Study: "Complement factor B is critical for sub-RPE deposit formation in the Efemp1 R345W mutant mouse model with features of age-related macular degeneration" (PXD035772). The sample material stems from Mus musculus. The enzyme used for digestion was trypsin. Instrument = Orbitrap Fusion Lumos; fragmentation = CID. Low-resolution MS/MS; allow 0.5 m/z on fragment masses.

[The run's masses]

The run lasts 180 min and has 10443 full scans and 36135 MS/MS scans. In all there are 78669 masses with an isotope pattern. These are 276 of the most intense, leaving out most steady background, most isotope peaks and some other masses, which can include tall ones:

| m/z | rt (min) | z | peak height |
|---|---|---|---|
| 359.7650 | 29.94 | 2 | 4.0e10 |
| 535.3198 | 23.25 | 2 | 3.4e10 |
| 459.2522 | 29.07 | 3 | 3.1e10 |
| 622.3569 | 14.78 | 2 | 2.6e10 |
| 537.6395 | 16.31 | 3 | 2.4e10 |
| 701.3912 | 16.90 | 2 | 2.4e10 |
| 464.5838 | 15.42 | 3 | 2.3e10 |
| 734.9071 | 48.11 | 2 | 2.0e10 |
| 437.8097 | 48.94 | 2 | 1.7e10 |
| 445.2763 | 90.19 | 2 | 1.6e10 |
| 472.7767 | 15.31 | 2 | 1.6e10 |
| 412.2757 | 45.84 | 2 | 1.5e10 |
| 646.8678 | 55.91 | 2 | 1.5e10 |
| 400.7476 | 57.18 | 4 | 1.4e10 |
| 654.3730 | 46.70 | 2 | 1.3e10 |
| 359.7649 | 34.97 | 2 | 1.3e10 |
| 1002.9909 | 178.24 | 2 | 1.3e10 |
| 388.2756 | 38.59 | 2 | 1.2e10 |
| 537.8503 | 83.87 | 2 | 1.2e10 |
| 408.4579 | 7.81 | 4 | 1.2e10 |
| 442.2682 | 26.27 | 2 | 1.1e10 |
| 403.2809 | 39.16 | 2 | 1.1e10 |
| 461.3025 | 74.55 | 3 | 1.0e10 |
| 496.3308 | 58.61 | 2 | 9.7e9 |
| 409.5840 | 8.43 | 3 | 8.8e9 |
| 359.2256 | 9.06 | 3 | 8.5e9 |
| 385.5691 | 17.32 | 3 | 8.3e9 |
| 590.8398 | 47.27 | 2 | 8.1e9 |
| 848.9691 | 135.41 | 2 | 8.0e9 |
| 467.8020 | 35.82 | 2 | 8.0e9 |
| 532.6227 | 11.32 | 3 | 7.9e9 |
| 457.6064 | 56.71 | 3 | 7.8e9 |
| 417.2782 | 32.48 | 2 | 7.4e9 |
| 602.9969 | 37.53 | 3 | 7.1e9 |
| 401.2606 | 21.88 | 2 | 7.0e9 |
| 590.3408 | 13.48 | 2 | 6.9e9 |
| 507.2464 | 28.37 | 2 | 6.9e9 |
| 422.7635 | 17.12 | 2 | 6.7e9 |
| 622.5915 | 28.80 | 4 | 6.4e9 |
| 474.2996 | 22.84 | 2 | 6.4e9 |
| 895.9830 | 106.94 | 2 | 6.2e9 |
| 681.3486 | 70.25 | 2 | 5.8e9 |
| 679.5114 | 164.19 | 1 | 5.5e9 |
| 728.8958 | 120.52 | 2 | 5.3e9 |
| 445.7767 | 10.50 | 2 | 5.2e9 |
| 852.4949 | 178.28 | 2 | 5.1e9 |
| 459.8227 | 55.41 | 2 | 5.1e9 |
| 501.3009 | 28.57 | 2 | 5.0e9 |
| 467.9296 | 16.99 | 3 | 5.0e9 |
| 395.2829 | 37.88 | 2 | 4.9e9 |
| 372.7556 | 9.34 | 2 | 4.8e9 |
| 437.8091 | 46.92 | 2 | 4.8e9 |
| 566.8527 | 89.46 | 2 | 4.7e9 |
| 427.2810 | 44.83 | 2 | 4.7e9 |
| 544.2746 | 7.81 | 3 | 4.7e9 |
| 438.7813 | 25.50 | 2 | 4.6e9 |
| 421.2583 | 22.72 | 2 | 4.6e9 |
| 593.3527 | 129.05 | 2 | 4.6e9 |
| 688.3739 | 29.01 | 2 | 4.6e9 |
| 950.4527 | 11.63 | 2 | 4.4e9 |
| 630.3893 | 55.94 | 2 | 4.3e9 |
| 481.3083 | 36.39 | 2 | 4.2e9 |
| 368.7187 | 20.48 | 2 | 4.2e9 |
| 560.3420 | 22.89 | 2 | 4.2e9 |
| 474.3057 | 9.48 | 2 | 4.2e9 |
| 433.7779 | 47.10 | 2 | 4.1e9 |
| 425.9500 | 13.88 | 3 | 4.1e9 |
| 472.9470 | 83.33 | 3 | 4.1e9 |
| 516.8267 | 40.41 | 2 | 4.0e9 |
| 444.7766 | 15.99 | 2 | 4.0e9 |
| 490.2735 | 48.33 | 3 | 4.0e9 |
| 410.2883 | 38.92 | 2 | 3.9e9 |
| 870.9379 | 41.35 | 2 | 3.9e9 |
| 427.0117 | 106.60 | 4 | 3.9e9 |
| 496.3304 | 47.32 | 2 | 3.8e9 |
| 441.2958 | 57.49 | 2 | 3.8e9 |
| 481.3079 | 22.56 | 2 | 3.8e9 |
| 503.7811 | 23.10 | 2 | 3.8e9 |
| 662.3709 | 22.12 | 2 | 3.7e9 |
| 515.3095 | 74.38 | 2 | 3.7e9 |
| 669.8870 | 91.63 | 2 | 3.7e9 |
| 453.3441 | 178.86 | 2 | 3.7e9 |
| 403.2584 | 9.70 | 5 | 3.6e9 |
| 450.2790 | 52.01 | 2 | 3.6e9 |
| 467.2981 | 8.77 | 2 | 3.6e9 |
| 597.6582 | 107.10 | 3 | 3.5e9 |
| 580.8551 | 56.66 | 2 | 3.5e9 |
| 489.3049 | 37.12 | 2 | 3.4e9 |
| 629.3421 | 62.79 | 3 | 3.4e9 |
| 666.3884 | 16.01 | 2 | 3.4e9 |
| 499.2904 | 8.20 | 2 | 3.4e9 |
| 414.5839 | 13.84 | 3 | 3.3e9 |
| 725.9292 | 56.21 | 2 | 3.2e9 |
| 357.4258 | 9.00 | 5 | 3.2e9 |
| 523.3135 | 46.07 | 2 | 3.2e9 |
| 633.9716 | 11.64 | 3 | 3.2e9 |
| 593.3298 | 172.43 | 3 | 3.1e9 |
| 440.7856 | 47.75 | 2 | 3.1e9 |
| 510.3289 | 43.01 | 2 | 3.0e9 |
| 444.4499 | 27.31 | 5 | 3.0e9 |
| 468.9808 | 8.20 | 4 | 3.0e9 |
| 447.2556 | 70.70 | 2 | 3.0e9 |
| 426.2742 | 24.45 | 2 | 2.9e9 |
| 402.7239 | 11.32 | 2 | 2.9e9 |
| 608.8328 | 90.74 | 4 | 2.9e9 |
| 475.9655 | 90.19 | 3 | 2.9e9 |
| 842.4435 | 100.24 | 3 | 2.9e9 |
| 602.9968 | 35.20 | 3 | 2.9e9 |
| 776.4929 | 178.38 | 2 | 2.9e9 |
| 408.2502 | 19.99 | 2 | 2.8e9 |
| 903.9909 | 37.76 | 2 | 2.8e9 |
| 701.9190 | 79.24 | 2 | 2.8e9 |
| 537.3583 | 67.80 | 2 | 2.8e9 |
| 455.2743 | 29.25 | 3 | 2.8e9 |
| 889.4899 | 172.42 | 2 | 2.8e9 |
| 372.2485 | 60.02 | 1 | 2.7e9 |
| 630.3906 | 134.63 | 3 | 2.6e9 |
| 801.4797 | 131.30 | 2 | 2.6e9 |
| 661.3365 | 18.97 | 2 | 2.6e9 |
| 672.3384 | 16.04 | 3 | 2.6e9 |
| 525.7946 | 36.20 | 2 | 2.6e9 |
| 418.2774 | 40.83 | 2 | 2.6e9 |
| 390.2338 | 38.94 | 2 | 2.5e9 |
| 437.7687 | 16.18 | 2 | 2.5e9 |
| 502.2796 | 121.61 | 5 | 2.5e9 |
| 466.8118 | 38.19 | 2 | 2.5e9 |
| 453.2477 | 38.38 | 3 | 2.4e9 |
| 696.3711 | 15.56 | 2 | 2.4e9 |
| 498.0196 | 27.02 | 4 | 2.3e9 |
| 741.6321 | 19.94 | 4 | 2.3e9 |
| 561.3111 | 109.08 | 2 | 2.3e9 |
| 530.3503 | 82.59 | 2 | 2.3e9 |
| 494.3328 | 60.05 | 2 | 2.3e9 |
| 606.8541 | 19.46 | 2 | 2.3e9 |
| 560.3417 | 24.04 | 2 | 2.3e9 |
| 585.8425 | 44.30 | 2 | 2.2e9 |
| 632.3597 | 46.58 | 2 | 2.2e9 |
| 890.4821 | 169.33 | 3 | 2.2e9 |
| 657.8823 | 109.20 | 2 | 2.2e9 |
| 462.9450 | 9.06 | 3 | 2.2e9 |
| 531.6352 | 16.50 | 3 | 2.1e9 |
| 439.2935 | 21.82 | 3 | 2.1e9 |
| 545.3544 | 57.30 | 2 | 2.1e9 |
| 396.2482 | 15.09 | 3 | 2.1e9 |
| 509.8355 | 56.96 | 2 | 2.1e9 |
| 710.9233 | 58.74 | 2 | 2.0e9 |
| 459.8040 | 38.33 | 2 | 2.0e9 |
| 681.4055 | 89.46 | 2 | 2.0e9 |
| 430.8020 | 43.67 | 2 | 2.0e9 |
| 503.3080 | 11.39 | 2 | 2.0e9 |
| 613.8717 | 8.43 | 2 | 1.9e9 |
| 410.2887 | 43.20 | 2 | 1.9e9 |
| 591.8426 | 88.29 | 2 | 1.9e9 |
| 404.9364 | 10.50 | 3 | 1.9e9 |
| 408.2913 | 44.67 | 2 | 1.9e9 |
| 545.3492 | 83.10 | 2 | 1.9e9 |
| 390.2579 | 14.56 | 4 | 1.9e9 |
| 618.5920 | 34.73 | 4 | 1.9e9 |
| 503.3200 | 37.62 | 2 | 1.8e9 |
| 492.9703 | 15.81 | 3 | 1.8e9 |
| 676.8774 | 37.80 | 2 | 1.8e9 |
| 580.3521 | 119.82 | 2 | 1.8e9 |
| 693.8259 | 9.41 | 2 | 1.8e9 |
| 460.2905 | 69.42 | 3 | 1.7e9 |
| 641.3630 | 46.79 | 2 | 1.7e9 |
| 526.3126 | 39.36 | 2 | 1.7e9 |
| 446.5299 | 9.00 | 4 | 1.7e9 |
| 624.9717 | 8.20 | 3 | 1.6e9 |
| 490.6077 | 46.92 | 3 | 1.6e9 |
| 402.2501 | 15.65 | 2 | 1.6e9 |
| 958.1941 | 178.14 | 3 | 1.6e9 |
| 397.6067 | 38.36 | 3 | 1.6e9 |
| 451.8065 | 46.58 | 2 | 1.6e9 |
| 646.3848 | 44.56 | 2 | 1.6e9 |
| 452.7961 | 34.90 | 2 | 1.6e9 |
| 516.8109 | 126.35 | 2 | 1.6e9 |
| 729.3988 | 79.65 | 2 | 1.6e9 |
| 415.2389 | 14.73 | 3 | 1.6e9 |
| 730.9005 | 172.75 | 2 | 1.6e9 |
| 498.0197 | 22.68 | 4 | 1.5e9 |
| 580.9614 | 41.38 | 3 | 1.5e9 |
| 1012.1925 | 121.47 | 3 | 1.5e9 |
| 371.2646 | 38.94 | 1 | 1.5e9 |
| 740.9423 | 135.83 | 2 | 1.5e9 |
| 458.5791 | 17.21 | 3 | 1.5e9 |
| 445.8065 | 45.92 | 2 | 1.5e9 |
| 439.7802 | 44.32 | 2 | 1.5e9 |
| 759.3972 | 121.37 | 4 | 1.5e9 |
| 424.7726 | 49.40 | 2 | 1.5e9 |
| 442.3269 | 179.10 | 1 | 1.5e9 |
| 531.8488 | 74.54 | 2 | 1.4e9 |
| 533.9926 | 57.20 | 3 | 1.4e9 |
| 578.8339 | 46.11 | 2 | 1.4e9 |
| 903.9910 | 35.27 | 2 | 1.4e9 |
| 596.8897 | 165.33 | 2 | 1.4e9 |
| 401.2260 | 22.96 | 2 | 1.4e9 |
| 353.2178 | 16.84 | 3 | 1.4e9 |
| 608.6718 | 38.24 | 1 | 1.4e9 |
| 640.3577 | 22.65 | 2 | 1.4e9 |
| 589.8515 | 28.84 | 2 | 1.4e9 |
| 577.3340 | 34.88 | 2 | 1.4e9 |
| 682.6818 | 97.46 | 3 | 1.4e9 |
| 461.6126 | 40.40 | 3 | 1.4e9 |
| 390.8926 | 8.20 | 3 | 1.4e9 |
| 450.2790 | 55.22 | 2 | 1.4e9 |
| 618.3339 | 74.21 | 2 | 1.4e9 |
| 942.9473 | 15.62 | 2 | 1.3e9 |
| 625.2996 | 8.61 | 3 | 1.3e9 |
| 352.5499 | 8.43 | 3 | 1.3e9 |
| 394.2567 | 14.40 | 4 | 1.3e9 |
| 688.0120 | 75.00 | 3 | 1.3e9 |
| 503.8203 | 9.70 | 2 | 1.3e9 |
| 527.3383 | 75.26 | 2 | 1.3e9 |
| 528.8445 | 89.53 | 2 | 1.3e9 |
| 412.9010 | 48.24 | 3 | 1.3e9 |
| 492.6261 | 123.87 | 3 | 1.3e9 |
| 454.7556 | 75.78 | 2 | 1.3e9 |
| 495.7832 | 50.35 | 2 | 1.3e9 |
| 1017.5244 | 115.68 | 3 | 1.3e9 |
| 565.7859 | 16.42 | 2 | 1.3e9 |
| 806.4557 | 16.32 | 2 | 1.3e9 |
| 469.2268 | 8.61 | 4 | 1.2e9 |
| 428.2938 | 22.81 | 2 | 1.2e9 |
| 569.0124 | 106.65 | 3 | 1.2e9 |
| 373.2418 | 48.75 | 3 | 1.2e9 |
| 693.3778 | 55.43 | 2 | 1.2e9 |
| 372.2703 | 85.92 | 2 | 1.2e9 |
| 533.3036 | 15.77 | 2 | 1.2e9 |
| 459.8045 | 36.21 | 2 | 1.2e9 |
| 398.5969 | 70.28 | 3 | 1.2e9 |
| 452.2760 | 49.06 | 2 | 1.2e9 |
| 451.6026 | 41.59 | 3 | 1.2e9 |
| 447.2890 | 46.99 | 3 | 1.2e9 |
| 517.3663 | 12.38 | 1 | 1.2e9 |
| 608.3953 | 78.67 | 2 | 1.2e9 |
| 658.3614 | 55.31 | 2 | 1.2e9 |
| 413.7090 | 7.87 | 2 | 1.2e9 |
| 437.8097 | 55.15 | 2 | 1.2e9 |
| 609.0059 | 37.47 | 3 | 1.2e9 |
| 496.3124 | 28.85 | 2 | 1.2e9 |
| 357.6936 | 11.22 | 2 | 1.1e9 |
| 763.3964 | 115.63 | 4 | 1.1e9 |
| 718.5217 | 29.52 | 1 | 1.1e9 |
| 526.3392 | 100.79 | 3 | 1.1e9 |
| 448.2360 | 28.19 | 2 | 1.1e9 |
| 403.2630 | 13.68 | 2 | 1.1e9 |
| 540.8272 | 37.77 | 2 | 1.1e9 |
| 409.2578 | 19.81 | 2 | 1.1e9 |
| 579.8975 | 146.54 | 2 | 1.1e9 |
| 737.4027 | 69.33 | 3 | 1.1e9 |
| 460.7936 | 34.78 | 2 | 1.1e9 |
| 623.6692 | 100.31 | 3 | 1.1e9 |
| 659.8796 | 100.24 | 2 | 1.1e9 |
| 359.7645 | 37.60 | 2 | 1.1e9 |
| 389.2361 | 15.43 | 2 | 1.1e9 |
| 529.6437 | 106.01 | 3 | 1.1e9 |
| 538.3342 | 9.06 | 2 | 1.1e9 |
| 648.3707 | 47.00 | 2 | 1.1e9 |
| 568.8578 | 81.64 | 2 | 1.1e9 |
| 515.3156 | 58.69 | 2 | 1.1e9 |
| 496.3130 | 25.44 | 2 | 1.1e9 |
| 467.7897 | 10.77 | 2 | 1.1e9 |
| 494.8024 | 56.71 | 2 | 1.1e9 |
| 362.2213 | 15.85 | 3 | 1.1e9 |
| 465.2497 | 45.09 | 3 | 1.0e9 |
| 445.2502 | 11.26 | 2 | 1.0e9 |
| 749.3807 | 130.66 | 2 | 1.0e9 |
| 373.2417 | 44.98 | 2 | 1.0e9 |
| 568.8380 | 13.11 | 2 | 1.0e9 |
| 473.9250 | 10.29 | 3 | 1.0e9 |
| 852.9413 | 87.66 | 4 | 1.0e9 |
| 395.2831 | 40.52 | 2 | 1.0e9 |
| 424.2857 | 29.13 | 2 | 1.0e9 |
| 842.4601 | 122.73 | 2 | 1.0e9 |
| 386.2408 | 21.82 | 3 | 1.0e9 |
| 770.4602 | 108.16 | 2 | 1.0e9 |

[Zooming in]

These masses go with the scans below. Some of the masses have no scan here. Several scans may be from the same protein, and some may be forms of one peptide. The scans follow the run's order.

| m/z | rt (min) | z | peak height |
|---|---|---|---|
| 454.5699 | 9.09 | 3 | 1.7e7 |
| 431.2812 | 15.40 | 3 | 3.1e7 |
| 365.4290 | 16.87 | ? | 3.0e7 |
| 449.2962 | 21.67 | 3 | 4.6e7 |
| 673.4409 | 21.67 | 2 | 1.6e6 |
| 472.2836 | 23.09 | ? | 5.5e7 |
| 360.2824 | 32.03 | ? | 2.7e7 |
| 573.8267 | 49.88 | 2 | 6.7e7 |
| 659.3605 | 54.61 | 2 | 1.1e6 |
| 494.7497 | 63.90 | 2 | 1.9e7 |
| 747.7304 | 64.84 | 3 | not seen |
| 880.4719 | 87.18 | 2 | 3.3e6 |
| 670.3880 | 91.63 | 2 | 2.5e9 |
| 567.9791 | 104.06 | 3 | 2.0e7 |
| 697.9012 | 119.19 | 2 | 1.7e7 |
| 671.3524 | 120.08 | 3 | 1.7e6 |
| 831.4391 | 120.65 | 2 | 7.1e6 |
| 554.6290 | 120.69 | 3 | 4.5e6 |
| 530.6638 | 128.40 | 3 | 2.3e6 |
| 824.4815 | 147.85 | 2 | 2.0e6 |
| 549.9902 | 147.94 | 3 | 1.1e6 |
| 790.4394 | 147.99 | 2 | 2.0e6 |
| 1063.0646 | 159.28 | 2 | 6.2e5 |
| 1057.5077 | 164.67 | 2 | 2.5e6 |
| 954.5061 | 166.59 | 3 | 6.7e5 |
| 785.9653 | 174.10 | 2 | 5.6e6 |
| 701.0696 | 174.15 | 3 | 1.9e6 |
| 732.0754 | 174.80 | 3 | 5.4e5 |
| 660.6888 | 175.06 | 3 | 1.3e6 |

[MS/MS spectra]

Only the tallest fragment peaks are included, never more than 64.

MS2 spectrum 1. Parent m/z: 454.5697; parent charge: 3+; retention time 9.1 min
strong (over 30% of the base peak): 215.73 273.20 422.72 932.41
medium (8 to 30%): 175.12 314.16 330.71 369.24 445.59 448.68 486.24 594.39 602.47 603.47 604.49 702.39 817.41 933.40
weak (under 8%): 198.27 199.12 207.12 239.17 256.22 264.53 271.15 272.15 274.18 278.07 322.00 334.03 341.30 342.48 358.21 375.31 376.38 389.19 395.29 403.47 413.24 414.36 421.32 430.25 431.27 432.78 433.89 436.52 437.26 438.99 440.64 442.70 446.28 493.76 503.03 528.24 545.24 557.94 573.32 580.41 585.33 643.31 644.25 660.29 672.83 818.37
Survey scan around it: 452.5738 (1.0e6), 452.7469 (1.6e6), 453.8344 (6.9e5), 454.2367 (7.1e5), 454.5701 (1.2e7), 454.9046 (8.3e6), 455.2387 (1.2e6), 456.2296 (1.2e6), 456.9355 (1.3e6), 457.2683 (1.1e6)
Call: (+229.16)-QQSEDDVRR
Chance of being right: 0.99
Not ruled out: -
Ion assignments: 175.12 = y1; 215.73 = y3^2; 273.20 = y4^2; 314.16 = y2-NH3; 330.71 = y5^2; 358.21 = b1; 413.24 = y3-NH3; 430.25 = y3; 448.68 = prec-H2O^3; 486.24 = b2; 528.24 = y4-NH3; 573.32 = b3; 594.39 = b8^2; 643.31 = y5-NH3; 644.25 = y5-NH3 M+1; 660.29 = y5; 702.39 = b4; 817.41 = b5; 818.37 = b5 M+1; 932.41 = b6; 933.40 = b6 M+1

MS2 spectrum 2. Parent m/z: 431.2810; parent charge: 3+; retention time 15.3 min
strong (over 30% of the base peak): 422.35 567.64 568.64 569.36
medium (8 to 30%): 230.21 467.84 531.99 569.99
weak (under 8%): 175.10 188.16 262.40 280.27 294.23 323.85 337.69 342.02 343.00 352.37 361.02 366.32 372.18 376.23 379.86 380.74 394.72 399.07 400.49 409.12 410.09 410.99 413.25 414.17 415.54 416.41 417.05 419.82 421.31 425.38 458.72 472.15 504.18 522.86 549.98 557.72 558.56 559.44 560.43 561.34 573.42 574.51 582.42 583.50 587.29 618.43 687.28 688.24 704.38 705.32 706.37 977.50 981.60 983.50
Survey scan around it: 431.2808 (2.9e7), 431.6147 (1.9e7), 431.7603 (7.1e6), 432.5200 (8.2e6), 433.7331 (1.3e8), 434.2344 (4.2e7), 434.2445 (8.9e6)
Call: (+229.16)-K(+229.16)SGGAGK(+229.16)
Chance of being right: 0.65
Not ruled out: -
Ion assignments: 294.23 = b1^2; 337.69 = b2^2; 366.32 = b3^2; 376.23 = y1; 394.72 = b4^2; 425.38 = prec-H2O^3; 504.18 = y3; 559.44 = a1; 618.43 = y5; 705.32 = y6; 706.37 = y6 M+1

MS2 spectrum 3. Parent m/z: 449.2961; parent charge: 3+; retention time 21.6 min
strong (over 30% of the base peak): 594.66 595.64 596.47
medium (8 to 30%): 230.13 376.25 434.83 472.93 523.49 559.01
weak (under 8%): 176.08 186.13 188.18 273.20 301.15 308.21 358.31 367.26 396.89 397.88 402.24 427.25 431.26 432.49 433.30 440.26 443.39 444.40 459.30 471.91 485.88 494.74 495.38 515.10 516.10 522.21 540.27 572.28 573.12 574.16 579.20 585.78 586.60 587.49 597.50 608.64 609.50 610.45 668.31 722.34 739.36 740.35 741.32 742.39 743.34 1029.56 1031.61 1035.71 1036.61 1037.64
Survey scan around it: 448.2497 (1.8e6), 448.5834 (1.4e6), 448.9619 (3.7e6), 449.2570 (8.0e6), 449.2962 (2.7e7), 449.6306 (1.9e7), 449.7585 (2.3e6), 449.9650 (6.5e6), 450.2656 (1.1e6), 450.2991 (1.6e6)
Call: (+229.16)-ATGPGK(+229.16)K(+229.16)
Chance of being right: 0.95
Not ruled out: -
Ion assignments: 230.13 = b3^2; 273.20 = a1; 301.15 = b1; 376.25 = y1; 402.24 = b2; 443.39 = prec-H2O^3; 472.93 = y5^2; 485.88 = b6^2; 523.49 = y6^2

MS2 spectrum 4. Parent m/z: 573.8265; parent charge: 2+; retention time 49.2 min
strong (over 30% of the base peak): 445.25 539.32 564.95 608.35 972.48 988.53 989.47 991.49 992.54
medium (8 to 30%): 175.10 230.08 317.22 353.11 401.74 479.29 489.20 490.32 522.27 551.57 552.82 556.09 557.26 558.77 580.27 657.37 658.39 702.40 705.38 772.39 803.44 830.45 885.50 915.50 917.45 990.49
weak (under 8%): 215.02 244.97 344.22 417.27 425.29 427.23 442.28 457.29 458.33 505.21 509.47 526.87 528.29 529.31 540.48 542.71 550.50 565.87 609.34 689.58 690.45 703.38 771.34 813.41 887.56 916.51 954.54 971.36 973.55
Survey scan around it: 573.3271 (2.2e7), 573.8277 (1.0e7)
Call: (+229.16)-SQYPPLGR
Chance of being right: 0.99
Not ruled out: -
Ion assignments: 175.10 = y1; 215.02 = y2-NH3; 317.22 = b1; 417.27 = a2; 425.29 = y4-NH3; 427.23 = b2-H2O; 442.28 = y4; 445.25 = b2; 522.27 = y5-NH3; 539.32 = y5; 540.48 = y5 M+1; 564.95 = prec-H2O^2; 580.27 = a3; 608.35 = b3; 609.34 = b3 M+1; 702.40 = y6; 703.38 = y6 M+1; 705.38 = b4; 813.41 = y7-NH3; 830.45 = y7; 887.56 = a6; 915.50 = b6; 916.51 = b6 M+1; 954.54 = b7-H2O; 972.48 = b7; 973.55 = b7 M+1

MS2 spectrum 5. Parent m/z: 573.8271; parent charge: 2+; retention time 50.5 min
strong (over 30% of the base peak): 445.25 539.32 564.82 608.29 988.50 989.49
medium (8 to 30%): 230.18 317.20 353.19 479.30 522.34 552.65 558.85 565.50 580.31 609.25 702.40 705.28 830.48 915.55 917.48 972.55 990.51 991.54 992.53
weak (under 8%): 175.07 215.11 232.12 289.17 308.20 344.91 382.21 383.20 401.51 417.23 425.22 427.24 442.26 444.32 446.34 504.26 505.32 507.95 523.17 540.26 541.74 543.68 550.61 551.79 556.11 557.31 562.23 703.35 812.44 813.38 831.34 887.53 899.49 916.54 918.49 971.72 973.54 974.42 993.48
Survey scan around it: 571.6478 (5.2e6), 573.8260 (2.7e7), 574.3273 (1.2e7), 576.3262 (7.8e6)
Same precursor as scan 4. The peaks in common include scan 4's b4, b6, b7, y1, y4, y5, y6 and y7.
Call: (+229.16)-SQYPPLGR
Chance of being right: 0.99
Not ruled out: -
Ion assignments: 175.07 = y1; 215.11 = y2-NH3; 232.12 = y2; 289.17 = a1; 317.20 = b1; 417.23 = a2; 425.22 = y4-NH3; 427.24 = b2-H2O; 442.26 = y4; 445.25 = b2; 446.34 = b2 M+1; 522.34 = y5-NH3; 523.17 = y5-NH3 M+1; 539.32 = y5; 540.26 = y5 M+1; 564.82 = prec-H2O^2; 580.31 = a3; 608.29 = b3; 609.25 = b3 M+1; 702.40 = y6; 703.35 = y6 M+1; 705.28 = b4; 812.44 = y7-H2O; 813.38 = y7-NH3; 830.48 = y7; 831.34 = y7 M+1; 887.53 = a6; 915.55 = b6; 916.54 = b6 M+1; 972.55 = b7; 973.54 = b7 M+1

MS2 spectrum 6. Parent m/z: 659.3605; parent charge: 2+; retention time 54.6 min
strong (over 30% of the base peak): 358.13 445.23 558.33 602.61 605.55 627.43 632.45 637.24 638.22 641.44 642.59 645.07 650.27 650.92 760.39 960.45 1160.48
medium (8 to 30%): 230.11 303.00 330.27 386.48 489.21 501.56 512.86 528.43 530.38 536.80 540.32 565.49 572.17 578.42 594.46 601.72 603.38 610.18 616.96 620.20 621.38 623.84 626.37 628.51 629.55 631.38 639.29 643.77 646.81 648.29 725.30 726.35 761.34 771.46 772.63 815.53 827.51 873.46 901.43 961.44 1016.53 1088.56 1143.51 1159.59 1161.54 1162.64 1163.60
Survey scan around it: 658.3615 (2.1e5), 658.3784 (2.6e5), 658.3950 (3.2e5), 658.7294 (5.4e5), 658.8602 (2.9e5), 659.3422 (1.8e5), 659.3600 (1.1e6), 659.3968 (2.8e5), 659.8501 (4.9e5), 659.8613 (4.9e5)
Call: (+229.16)-QSIPATMNAR
Chance of being right: 0.99
Not ruled out: -
Ion assignments: 330.27 = a1; 358.13 = b1; 445.23 = b2; 530.38 = a3; 540.32 = b3-H2O; 558.33 = b3; 627.43 = a4; 650.27 = prec-H2O^2; 726.35 = b5; 760.39 = y7; 761.34 = y7 M+1; 827.51 = b6; 873.46 = y8; 960.45 = y9; 961.44 = y9 M+1; 1143.51 = b9

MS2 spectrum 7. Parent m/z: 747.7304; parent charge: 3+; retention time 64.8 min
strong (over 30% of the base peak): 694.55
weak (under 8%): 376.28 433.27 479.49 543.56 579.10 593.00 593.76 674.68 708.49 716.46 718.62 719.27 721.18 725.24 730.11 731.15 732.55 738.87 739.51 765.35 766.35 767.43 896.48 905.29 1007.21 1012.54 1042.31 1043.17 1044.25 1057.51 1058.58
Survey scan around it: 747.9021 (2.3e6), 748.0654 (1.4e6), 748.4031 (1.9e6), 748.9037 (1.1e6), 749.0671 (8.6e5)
Call: (+229.16)-GK(+229.16)PSEQVYEGC(+57.02)DGK(+229.16)
Chance of being right: 0.99
Not ruled out: -
Ion assignments: 433.27 = y2; 543.56 = b6^2; 579.10 = y8^2; 593.00 = b7^2; 674.68 = b8^2; 730.11 = b9-H2O^2; 738.87 = b9^2; 765.35 = y5; 766.35 = y5 M+1; 905.29 = b12^2; 1057.51 = y7

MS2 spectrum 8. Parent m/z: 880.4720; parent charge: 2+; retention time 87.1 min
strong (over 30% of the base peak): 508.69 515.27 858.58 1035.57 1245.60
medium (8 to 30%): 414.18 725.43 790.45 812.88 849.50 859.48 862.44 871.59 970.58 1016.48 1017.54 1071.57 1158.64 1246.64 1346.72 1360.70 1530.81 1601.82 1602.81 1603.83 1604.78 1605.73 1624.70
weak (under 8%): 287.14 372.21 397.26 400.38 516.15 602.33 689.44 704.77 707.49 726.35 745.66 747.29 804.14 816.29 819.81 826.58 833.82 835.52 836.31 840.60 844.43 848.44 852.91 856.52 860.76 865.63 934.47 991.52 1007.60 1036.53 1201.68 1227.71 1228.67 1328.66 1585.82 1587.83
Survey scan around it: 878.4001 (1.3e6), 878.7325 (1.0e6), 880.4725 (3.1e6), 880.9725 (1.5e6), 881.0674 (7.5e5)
Call: (+229.16)-GLDSSTSGTPLTPAAR
Chance of being right: 0.99
Not ruled out: -
Ion assignments: 287.14 = b1; 372.21 = a2; 397.26 = y4-NH3; 400.38 = b2; 414.18 = y4; 515.27 = y5 or b3; 602.33 = b4; 689.44 = b5; 707.49 = y7-H2O; 725.43 = y7; 726.35 = y7 M+1; 790.45 = b6; 826.58 = y8; 849.50 = a7; 865.63 = y9-H2O; 871.59 = prec-H2O^2; 934.47 = b8; 970.58 = y10; 1007.60 = a9; 1035.57 = b9; 1036.53 = b9 M+1; 1071.57 = y11; 1158.64 = y12; 1245.60 = y13; 1246.64 = y13 M+1; 1328.66 = b12-H2O; 1346.72 = b12; 1360.70 = y14; 1585.82 = b15

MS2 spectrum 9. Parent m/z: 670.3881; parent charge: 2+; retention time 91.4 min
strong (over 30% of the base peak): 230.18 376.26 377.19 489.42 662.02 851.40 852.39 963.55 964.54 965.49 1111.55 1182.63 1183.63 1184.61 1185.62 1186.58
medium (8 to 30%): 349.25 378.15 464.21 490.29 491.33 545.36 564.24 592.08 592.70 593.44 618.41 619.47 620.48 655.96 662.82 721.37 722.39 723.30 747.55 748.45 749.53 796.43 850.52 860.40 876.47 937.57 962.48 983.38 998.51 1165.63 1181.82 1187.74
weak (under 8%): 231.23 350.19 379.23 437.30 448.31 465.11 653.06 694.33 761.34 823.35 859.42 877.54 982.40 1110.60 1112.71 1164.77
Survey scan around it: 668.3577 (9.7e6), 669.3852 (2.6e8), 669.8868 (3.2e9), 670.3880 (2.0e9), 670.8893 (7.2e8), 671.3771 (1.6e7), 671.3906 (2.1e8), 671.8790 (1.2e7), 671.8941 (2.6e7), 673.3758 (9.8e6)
Call: (+229.16)-M(+15.99)LETMIK(+229.16)
Chance of being right: 0.90
Not ruled out: -
Ion assignments: 349.25 = a1; 376.26 = y1; 489.42 = y2; 490.29 = b2; 721.37 = y4; 823.35 = a5; 850.52 = y5; 851.40 = b5; 963.55 = y6; 964.54 = b6; 965.49 = b6 M+1

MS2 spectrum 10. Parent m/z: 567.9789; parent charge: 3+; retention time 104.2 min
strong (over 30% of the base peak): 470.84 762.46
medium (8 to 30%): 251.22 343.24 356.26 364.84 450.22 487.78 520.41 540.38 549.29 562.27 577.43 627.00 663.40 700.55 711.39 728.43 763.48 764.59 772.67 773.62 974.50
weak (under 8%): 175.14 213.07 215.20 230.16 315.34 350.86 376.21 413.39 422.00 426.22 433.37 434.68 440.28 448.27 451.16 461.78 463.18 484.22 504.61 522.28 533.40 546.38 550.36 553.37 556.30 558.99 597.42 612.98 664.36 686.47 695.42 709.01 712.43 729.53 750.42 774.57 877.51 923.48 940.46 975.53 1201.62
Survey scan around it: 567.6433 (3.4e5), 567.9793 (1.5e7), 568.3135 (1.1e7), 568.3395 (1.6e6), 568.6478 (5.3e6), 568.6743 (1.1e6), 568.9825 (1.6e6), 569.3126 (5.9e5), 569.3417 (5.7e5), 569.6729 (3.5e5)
Call: (+229.16)-RDLNPDVNVFQR
Chance of being right: 0.99
Not ruled out: -
Ion assignments: 175.14 = y1; 251.22 = b2^2; 364.84 = b4^2; 413.39 = b5^2; 450.22 = y3; 451.16 = y3 M+1; 461.78 = b6-H2O^2; 470.84 = b6^2; 484.22 = b2-NH3; 487.78 = y8^2; 520.41 = b7^2; 549.29 = y4; 562.27 = prec-H2O^3; 577.43 = b8^2; 597.42 = b3-NH3; 627.00 = b9^2; 663.40 = y5; 664.36 = y5 M+1; 700.55 = b10^2; 711.39 = b4-NH3; 712.43 = b4-NH3 M+1; 728.43 = b4; 729.53 = b4 M+1; 762.46 = y6; 763.48 = y6 M+1; 877.51 = y7; 923.48 = b6-NH3; 940.46 = b6; 974.50 = y8; 975.53 = y8 M+1; 1201.62 = y10

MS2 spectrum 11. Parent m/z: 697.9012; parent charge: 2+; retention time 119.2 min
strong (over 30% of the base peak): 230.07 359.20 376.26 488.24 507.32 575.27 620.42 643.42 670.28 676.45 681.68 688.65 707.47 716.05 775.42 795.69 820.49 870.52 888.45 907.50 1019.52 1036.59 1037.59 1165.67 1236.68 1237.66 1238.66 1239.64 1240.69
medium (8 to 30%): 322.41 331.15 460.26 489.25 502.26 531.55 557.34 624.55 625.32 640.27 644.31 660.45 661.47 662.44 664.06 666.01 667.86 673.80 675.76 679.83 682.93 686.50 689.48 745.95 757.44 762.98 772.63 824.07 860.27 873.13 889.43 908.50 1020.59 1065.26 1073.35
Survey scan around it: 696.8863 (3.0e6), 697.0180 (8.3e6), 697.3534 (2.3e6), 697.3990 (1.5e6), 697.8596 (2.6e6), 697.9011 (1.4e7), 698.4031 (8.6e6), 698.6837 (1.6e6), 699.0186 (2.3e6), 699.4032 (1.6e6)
Call: (+229.16)-EESISLMK(+229.16)
Chance of being right: 0.99
Not ruled out: -
Ion assignments: 331.15 = a1; 359.20 = b1; 376.26 = y1; 460.26 = a2; 488.24 = b2; 507.32 = y2; 557.34 = b3-H2O; 575.27 = b3; 620.42 = y3; 688.65 = prec-H2O^2; 707.47 = y4; 757.44 = b5-H2O; 775.42 = b5; 820.49 = y5; 870.52 = b6-H2O; 888.45 = b6; 889.43 = b6 M+1; 907.50 = y6; 908.50 = y6 M+1; 1019.52 = b7; 1020.59 = b7 M+1; 1036.59 = y7; 1037.59 = y7 M+1

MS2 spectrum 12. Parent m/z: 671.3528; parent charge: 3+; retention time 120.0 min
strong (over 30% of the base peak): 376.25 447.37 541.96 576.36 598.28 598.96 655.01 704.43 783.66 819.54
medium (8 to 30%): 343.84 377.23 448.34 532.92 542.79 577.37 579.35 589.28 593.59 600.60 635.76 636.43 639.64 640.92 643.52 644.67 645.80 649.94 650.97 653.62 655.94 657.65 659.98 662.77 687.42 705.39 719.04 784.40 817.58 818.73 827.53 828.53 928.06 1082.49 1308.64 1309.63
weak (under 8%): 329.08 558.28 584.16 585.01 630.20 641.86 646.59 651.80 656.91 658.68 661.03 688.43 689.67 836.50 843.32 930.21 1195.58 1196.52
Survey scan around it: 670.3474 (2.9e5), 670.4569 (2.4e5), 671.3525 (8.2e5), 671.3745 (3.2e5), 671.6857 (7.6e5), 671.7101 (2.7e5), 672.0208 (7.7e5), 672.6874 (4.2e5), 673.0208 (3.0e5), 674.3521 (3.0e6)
Call: (+229.16)-DVM(+15.99)EGSAM(+15.99)LIQEAK(+229.16)
Chance of being right: 0.99
Not ruled out: -
Ion assignments: 376.25 = y1; 377.23 = y1 M+1; 447.37 = y2; 448.34 = y2 M+1; 532.92 = b8-H2O^2; 541.96 = b8^2; 558.28 = y3-H2O; 576.36 = y3; 577.37 = y3 M+1; 589.28 = b9-H2O^2; 598.28 = b9^2; 655.01 = b10^2; 687.42 = y4-NH3; 704.43 = y4; 705.39 = y4 M+1; 719.04 = b11^2; 783.66 = b12^2; 817.58 = y5; 836.50 = a6; 1082.49 = b8; 1195.58 = b9; 1308.64 = b10

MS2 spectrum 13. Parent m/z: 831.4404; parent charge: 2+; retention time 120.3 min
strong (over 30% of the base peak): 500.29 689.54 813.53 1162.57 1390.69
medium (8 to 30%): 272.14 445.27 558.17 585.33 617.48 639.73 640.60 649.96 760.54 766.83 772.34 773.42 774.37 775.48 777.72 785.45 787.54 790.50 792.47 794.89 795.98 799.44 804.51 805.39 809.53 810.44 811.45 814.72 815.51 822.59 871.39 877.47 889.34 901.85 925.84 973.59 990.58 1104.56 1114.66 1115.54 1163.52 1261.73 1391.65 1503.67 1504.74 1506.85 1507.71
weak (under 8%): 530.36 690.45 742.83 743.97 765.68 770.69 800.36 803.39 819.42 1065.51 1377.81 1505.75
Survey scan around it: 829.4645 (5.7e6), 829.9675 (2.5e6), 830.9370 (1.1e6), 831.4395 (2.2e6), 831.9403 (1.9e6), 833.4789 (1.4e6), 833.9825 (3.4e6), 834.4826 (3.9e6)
Call: (+229.16)-GGTLMTVTGDVEPR
Chance of being right: 0.99
Not ruled out: -
Ion assignments: 272.14 = y2; 445.27 = b3; 500.29 = y4; 530.36 = a4; 689.54 = b5; 690.45 = b5 M+1; 772.34 = b6-H2O; 773.42 = y7; 790.50 = b6; 822.59 = prec-H2O^2; 973.59 = y9; 990.58 = b8; 1104.56 = y10; 1162.57 = b10; 1163.52 = b10 M+1; 1261.73 = b11; 1390.69 = b12; 1391.65 = b12 M+1

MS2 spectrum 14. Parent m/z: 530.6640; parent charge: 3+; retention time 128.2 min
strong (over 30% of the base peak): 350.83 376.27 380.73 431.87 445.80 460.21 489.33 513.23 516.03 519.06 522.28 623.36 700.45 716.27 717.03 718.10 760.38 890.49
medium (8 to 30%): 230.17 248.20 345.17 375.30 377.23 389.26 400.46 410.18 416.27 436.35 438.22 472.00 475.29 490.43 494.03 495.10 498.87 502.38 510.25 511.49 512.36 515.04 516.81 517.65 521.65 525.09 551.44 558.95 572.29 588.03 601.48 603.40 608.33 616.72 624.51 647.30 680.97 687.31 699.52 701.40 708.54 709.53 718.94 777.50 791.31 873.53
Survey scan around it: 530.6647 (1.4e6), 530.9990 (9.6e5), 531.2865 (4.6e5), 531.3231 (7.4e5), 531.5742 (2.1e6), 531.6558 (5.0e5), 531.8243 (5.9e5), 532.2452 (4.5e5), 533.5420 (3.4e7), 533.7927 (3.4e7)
Call: (+229.16)-DRYLIPNIK(+229.16)
Chance of being right: 0.98
Not ruled out: -
Ion assignments: 345.17 = b1; 350.83 = y4^2; 376.27 = y1; 377.23 = y1 M+1; 389.26 = b4^2; 445.80 = b5^2; 489.33 = y2; 551.44 = b7^2; 603.40 = y3; 608.33 = b8^2; 623.36 = y8^2; 647.30 = b3-NH3; 700.45 = y4; 701.40 = y4 M+1; 777.50 = b4; 890.49 = b5

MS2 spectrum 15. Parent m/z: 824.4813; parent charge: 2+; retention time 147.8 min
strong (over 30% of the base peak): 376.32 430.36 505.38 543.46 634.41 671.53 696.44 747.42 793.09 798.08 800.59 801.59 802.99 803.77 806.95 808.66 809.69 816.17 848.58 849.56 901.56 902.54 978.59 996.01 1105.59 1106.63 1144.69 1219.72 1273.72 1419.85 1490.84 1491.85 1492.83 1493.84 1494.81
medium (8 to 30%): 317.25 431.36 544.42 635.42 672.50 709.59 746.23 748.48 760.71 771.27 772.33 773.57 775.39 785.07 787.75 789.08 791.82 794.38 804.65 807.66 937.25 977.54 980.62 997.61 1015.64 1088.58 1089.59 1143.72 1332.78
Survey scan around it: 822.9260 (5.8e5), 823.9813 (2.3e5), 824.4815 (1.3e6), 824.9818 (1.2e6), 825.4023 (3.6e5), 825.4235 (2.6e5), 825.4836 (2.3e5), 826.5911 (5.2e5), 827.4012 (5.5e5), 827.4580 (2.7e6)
Call: (+229.16)-SLIQETIEEK(+229.16)
Chance of being right: 0.99
Not ruled out: -
Ion assignments: 317.25 = b1; 376.32 = y1; 430.36 = b2; 431.36 = b2 M+1; 505.38 = y2; 543.46 = b3; 544.42 = b3 M+1; 634.41 = y3; 671.53 = b4; 747.42 = y4; 800.59 = b5; 848.58 = y5; 901.56 = b6; 977.54 = y6; 997.61 = b7-NH3; 1088.58 = y7-NH3; 1105.59 = y7; 1143.72 = b8

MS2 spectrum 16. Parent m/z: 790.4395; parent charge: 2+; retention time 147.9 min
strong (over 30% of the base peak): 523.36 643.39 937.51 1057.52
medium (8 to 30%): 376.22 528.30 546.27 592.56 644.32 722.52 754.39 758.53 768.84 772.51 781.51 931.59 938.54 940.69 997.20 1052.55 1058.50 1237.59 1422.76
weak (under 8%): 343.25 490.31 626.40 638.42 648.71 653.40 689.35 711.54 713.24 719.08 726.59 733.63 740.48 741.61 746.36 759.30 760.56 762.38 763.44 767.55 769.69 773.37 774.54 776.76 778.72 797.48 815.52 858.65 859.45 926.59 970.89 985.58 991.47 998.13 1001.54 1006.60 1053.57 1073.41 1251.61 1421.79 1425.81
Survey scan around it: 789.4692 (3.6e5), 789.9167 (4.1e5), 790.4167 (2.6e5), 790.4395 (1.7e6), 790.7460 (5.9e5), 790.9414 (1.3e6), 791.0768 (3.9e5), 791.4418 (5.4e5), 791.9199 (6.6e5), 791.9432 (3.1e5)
Call: (+229.16)-LGQN(+0.98)GIEDFK(+229.16)
Chance of being right: 0.99
Not ruled out: -
Ion assignments: 343.25 = b1; 376.22 = y1; 523.36 = y2; 528.30 = b3; 626.40 = b4-NH3; 638.42 = y3; 643.39 = b4; 644.32 = b4 M+1; 767.55 = y4; 781.51 = prec-H2O^2; 937.51 = y6; 938.54 = y6 M+1; 1052.55 = y7; 1053.57 = y7 M+1; 1057.52 = b8; 1058.50 = b8 M+1; 1237.59 = y9

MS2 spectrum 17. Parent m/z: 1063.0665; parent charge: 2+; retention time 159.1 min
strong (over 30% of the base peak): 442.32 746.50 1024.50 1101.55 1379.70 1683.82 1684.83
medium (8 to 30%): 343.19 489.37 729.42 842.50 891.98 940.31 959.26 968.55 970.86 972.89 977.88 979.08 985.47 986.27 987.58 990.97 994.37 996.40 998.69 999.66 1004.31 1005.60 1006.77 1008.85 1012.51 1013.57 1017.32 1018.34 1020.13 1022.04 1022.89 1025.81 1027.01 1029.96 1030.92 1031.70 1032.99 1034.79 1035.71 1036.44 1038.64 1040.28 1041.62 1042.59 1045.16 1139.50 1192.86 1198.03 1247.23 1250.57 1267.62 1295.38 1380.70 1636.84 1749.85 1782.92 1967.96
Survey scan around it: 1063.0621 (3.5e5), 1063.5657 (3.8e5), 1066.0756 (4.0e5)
Call: (+229.16)-IVPEW(+3.99)QDYDQEIK(+229.16)
Chance of being right: 0.80
Not ruled out: -
Ion assignments: 343.19 = b1; 442.32 = b2; 489.37 = y2; 729.42 = y4-NH3 or y9^2; 746.50 = y4; 842.50 = y11^2; 891.98 = y12^2; 968.55 = b6-H2O; 1024.50 = y6; 1101.55 = b7; 1139.50 = y7; 1250.57 = y8-NH3; 1267.62 = y8; 1379.70 = b9; 1380.70 = b9 M+1; 1636.84 = b11; 1683.82 = y11; 1684.83 = y11 M+1; 1749.85 = b12; 1782.92 = y12

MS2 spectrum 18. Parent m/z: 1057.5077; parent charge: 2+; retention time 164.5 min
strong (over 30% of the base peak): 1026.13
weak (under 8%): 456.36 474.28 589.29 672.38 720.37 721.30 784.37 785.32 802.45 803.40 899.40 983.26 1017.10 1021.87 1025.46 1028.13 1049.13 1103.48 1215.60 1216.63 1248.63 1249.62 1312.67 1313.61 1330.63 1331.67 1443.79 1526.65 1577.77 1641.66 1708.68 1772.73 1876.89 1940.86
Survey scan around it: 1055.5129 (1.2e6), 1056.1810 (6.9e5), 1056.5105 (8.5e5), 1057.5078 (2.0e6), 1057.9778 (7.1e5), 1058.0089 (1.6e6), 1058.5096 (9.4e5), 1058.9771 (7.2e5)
Call: (+229.16)-LLAC(+57.02)DGNEIDTM(+15.99)FVDR
Chance of being right: 0.90
Not ruled out: -
Ion assignments: 456.36 = b2; 802.45 = b5; 899.40 = y7; 1215.60 = b9; 1313.61 = b10-NH3; 1330.63 = b10

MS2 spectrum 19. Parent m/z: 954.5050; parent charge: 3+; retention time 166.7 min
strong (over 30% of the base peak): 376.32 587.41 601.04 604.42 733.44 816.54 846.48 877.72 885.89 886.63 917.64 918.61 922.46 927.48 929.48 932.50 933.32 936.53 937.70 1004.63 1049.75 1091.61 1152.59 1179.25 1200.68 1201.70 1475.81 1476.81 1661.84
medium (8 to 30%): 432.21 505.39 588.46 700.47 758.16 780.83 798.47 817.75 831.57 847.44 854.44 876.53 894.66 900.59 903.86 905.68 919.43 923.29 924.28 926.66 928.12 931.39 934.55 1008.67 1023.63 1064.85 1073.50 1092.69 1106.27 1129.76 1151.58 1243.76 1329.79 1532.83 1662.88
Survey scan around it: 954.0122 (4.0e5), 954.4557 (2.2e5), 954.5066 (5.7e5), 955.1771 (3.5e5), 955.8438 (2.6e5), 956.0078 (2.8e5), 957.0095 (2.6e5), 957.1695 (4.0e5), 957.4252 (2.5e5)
Call: (+229.16)-ISSLSVTSSPQSEEPGEALEVEK(+229.16)
Chance of being right: 0.99
Not ruled out: -
Ion assignments: 376.32 = y1; 505.39 = y2; 601.04 = y9^2; 604.42 = y3; 700.47 = b5-NH3; 733.44 = y4; 758.16 = b13-H2O^2; 798.47 = b6-H2O; 816.54 = b6; 831.57 = b14^2; 846.48 = y5; 847.44 = y5 M+1; 885.89 = y14^2; 900.59 = y6-NH3 or b7-NH3; 917.64 = y6 or b7; 929.48 = y15^2; 1004.63 = b8; 1008.67 = b18^2; 1023.63 = y17^2; 1073.50 = y18^2 or b9-H2O; 1091.61 = b9; 1092.69 = b9 M+1; 1129.76 = b20^2; 1179.25 = b21^2; 1200.68 = y9; 1201.70 = y9 M+1; 1243.76 = b22^2; 1329.79 = y10; 1532.83 = b13; 1661.84 = b14; 1662.88 = b14 M+1

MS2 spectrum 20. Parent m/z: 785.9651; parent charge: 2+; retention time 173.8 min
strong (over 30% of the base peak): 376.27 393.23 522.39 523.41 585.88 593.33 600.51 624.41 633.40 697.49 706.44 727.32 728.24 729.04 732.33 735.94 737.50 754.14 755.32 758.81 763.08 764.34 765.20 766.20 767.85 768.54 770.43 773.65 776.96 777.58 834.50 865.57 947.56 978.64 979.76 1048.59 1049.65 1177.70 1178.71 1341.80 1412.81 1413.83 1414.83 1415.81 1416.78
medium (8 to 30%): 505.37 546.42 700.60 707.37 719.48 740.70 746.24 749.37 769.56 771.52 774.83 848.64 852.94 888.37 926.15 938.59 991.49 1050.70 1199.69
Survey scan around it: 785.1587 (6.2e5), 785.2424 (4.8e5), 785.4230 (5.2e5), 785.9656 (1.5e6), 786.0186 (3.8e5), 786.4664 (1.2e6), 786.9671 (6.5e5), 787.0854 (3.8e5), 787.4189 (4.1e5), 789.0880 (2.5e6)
Call: (+229.16)-YEAIQLTFK(+229.16)
Chance of being right: 0.99
Not ruled out: -
Ion assignments: 376.27 = y1; 393.23 = b1; 505.37 = y2-H2O; 522.39 = b2; 523.41 = y2; 593.33 = b3; 624.41 = y3; 706.44 = b4; 707.37 = b4 M+1; 719.48 = y4-H2O; 737.50 = y4; 776.96 = prec-H2O^2; 834.50 = b5; 865.57 = y5; 947.56 = b6; 978.64 = y6; 979.76 = y6 M+1; 1048.59 = b7; 1049.65 = y7; 1050.70 = y7 M+1; 1177.70 = b8-H2O; 1178.71 = y8

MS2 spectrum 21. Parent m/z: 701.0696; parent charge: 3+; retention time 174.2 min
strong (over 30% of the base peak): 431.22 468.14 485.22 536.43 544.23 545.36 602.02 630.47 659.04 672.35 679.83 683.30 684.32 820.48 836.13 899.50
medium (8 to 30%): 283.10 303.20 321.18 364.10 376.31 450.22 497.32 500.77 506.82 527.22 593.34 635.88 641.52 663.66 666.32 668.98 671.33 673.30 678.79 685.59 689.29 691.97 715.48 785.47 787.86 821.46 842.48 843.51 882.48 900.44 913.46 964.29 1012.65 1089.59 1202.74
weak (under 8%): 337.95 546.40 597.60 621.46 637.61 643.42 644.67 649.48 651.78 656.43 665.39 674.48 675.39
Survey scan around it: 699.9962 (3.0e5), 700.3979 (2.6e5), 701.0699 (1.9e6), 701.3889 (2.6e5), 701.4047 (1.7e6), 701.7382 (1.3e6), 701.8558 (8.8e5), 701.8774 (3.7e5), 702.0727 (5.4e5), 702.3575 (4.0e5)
Call: (+229.16)-VISYQPTALGGLQLQQR
Chance of being right: 0.99
Not ruled out: -
Ion assignments: 303.20 = y2; 431.22 = y3; 450.22 = y8^2; 506.82 = y9^2; 536.43 = b8-H2O^2; 544.23 = y4; 545.36 = b8^2; 602.02 = b9^2; 621.46 = b10-H2O^2; 630.47 = b10^2; 641.52 = y12^2; 659.04 = b11^2; 672.35 = y5; 673.30 = y5 M+1; 675.39 = b4-NH3; 715.48 = b12^2; 785.47 = y6; 820.48 = b5; 821.46 = b5 M+1; 836.13 = b14^2; 842.48 = y7; 843.51 = y7 M+1; 882.48 = y8-NH3; 899.50 = y8; 964.29 = b16^2; 1012.65 = y9; 1089.59 = b8; 1202.74 = b9

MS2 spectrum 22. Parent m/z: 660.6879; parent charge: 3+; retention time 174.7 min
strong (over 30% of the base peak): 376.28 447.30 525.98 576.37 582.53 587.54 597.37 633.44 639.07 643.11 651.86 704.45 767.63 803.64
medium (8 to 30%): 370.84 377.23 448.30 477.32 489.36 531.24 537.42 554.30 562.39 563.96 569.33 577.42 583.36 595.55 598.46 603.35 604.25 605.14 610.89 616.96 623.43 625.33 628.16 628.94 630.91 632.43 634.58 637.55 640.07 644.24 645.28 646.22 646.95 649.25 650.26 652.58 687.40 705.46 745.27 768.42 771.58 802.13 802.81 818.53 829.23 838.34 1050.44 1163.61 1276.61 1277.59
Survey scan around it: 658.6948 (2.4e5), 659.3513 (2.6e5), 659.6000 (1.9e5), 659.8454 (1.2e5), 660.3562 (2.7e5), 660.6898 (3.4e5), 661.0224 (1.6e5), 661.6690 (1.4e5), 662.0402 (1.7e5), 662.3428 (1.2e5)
Against scan 12, the neutral mass is about 31.99 Da lighter. Shared peaks include scan 12's y1, y2, y3 and y4. Shifted by that mass, divided by the ion's charge: scan 12's b8 to 1050.44, b8^2 to 525.98, b9 to 1163.61, b9^2 to 582.53, b10 to 1276.61.
Call: (+229.16)-DVMEGSAMLIQEAK(+229.16)
Chance of being right: 0.99
Not ruled out: -
Ion assignments: 376.28 = y1; 377.23 = y1 M+1; 447.30 = y2; 448.30 = y2 M+1; 525.98 = b8^2; 531.24 = y7^2; 576.37 = y3; 577.42 = y3 M+1; 582.53 = b9^2; 639.07 = y10^2 or b10^2; 687.40 = y4-NH3; 704.45 = y4; 705.46 = y4 M+1; 767.63 = b12^2; 802.81 = b13^2; 818.53 = y13^2; 1050.44 = b8; 1163.61 = b9; 1276.61 = b10

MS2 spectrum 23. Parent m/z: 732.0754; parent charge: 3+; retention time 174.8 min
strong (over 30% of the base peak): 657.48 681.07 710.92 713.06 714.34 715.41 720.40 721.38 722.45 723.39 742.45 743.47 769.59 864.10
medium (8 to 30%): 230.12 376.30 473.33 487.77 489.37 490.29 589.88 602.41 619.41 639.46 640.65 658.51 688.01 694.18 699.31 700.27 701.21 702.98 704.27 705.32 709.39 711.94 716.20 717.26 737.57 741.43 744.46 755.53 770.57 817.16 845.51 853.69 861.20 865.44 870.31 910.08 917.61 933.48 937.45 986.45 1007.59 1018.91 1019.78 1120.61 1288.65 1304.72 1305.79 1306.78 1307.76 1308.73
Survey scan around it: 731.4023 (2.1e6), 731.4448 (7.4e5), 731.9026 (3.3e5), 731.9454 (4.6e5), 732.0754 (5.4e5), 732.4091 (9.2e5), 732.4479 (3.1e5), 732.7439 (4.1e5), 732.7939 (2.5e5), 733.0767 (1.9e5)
Call: (+229.16)-RFGLEGC(+57.02)EVM(+15.99)IPALK(+229.16)
Chance of being right: 0.98
Not ruled out: -
Ion assignments: 376.30 = y1; 489.37 = y2; 589.88 = b8^2; 639.46 = b9^2 or y4-H2O; 657.48 = y4; 658.51 = y4 M+1; 713.06 = b10^2; 737.57 = y11-H2O^2; 769.59 = b11^2; 853.69 = b13^2; 910.08 = b14^2; 917.61 = y6; 1305.79 = y9; 1306.78 = y9 M+1

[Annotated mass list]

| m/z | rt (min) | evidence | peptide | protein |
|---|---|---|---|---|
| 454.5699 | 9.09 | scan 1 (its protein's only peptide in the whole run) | (+229.16)-QQSEDDVRR | Celf4 (rests on one peptide) |
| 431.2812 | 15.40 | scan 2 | (+229.16)-K(+229.16)SGGAGK(+229.16) (uncertain) | Eef1a2, if the peptide is right |
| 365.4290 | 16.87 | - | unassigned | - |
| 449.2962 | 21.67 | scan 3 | (+229.16)-ATGPGK(+229.16)K(+229.16) | Rpl14 |
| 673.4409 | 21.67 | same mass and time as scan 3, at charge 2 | (+229.16)-ATGPGK(+229.16)K(+229.16) | Rpl14 |
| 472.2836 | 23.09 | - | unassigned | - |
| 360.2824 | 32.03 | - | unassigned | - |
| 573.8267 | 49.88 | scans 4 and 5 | (+229.16)-SQYPPLGR | Eef1a2 |
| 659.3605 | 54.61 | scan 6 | (+229.16)-QSIPATMNAR | Tnr |
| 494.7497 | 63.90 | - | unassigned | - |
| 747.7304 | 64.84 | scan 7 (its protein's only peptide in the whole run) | (+229.16)-GK(+229.16)PSEQVYEGC(+57.02)DGK(+229.16) | Samd7 (rests on one peptide) |
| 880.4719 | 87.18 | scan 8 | (+229.16)-GLDSSTSGTPLTPAAR | Nde1 |
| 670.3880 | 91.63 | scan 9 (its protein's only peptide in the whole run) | (+229.16)-M(+15.99)LETMIK(+229.16) | Micall1 (rests on one peptide) |
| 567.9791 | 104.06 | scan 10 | (+229.16)-RDLNPDVNVFQR | Atp6v0a1 |
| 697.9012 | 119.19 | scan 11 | (+229.16)-EESISLMK(+229.16) | Smc3 |
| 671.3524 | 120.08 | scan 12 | (+229.16)-DVM(+15.99)EGSAM(+15.99)LIQEAK(+229.16) | Tln2 |
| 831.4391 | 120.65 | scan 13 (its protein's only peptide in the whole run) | (+229.16)-GGTLMTVTGDVEPR | Cstf2 (rests on one peptide) |
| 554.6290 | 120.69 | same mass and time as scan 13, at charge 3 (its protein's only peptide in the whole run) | (+229.16)-GGTLMTVTGDVEPR | Cstf2 (rests on one peptide) |
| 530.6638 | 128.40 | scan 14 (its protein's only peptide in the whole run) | (+229.16)-DRYLIPNIK(+229.16) | Dmxl2 (rests on one peptide) |
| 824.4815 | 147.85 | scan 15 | (+229.16)-SLIQETIEEK(+229.16) | Tln2 |
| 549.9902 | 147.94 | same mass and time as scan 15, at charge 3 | (+229.16)-SLIQETIEEK(+229.16) | Tln2 |
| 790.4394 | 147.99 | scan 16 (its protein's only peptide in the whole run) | (+229.16)-LGQN(+0.98)GIEDFK(+229.16) | Cdc42bpb (or a close relative) (rests on one peptide) |
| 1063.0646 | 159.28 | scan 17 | (+229.16)-IVPEW(+3.99)QDYDQEIK(+229.16) (uncertain) | Uggt1, if the peptide is right |
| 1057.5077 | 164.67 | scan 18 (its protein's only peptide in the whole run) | (+229.16)-LLAC(+57.02)DGNEIDTM(+15.99)FVDR | Abhd16a (rests on one peptide) |
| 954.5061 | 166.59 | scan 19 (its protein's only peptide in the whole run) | (+229.16)-ISSLSVTSSPQSEEPGEALEVEK(+229.16) | Prune2 (rests on one peptide) |
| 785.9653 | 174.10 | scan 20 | (+229.16)-YEAIQLTFK(+229.16) | Smc3 |
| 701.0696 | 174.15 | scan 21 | (+229.16)-VISYQPTALGGLQLQQR | Tnr |
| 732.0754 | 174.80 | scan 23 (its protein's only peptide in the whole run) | (+229.16)-RFGLEGC(+57.02)EVM(+15.99)IPALK(+229.16) | Ogdhl (rests on one peptide) |
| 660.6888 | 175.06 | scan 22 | (+229.16)-DVMEGSAMLIQEAK(+229.16) | Tln2 |

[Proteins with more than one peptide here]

- Scans 6 and 21: 2 peptides of Tenascin-R (Tnr, Q8BYI9). These scans cover residues 356-372 and 674-683 of its 1358 residues.
- Scans 11 and 20: 2 peptides of Structural maintenance of chromosomes protein 3 (Smc3, Q9CW03). These scans cover residues 173-180 and 1026-1034 of its 1217 residues.
- Scans 12, 15 and 22: 2 peptides of Talin-2 (Tln2, Q71LX4). These scans cover residues 130-139 and 1160-1173 of its 2375 residues.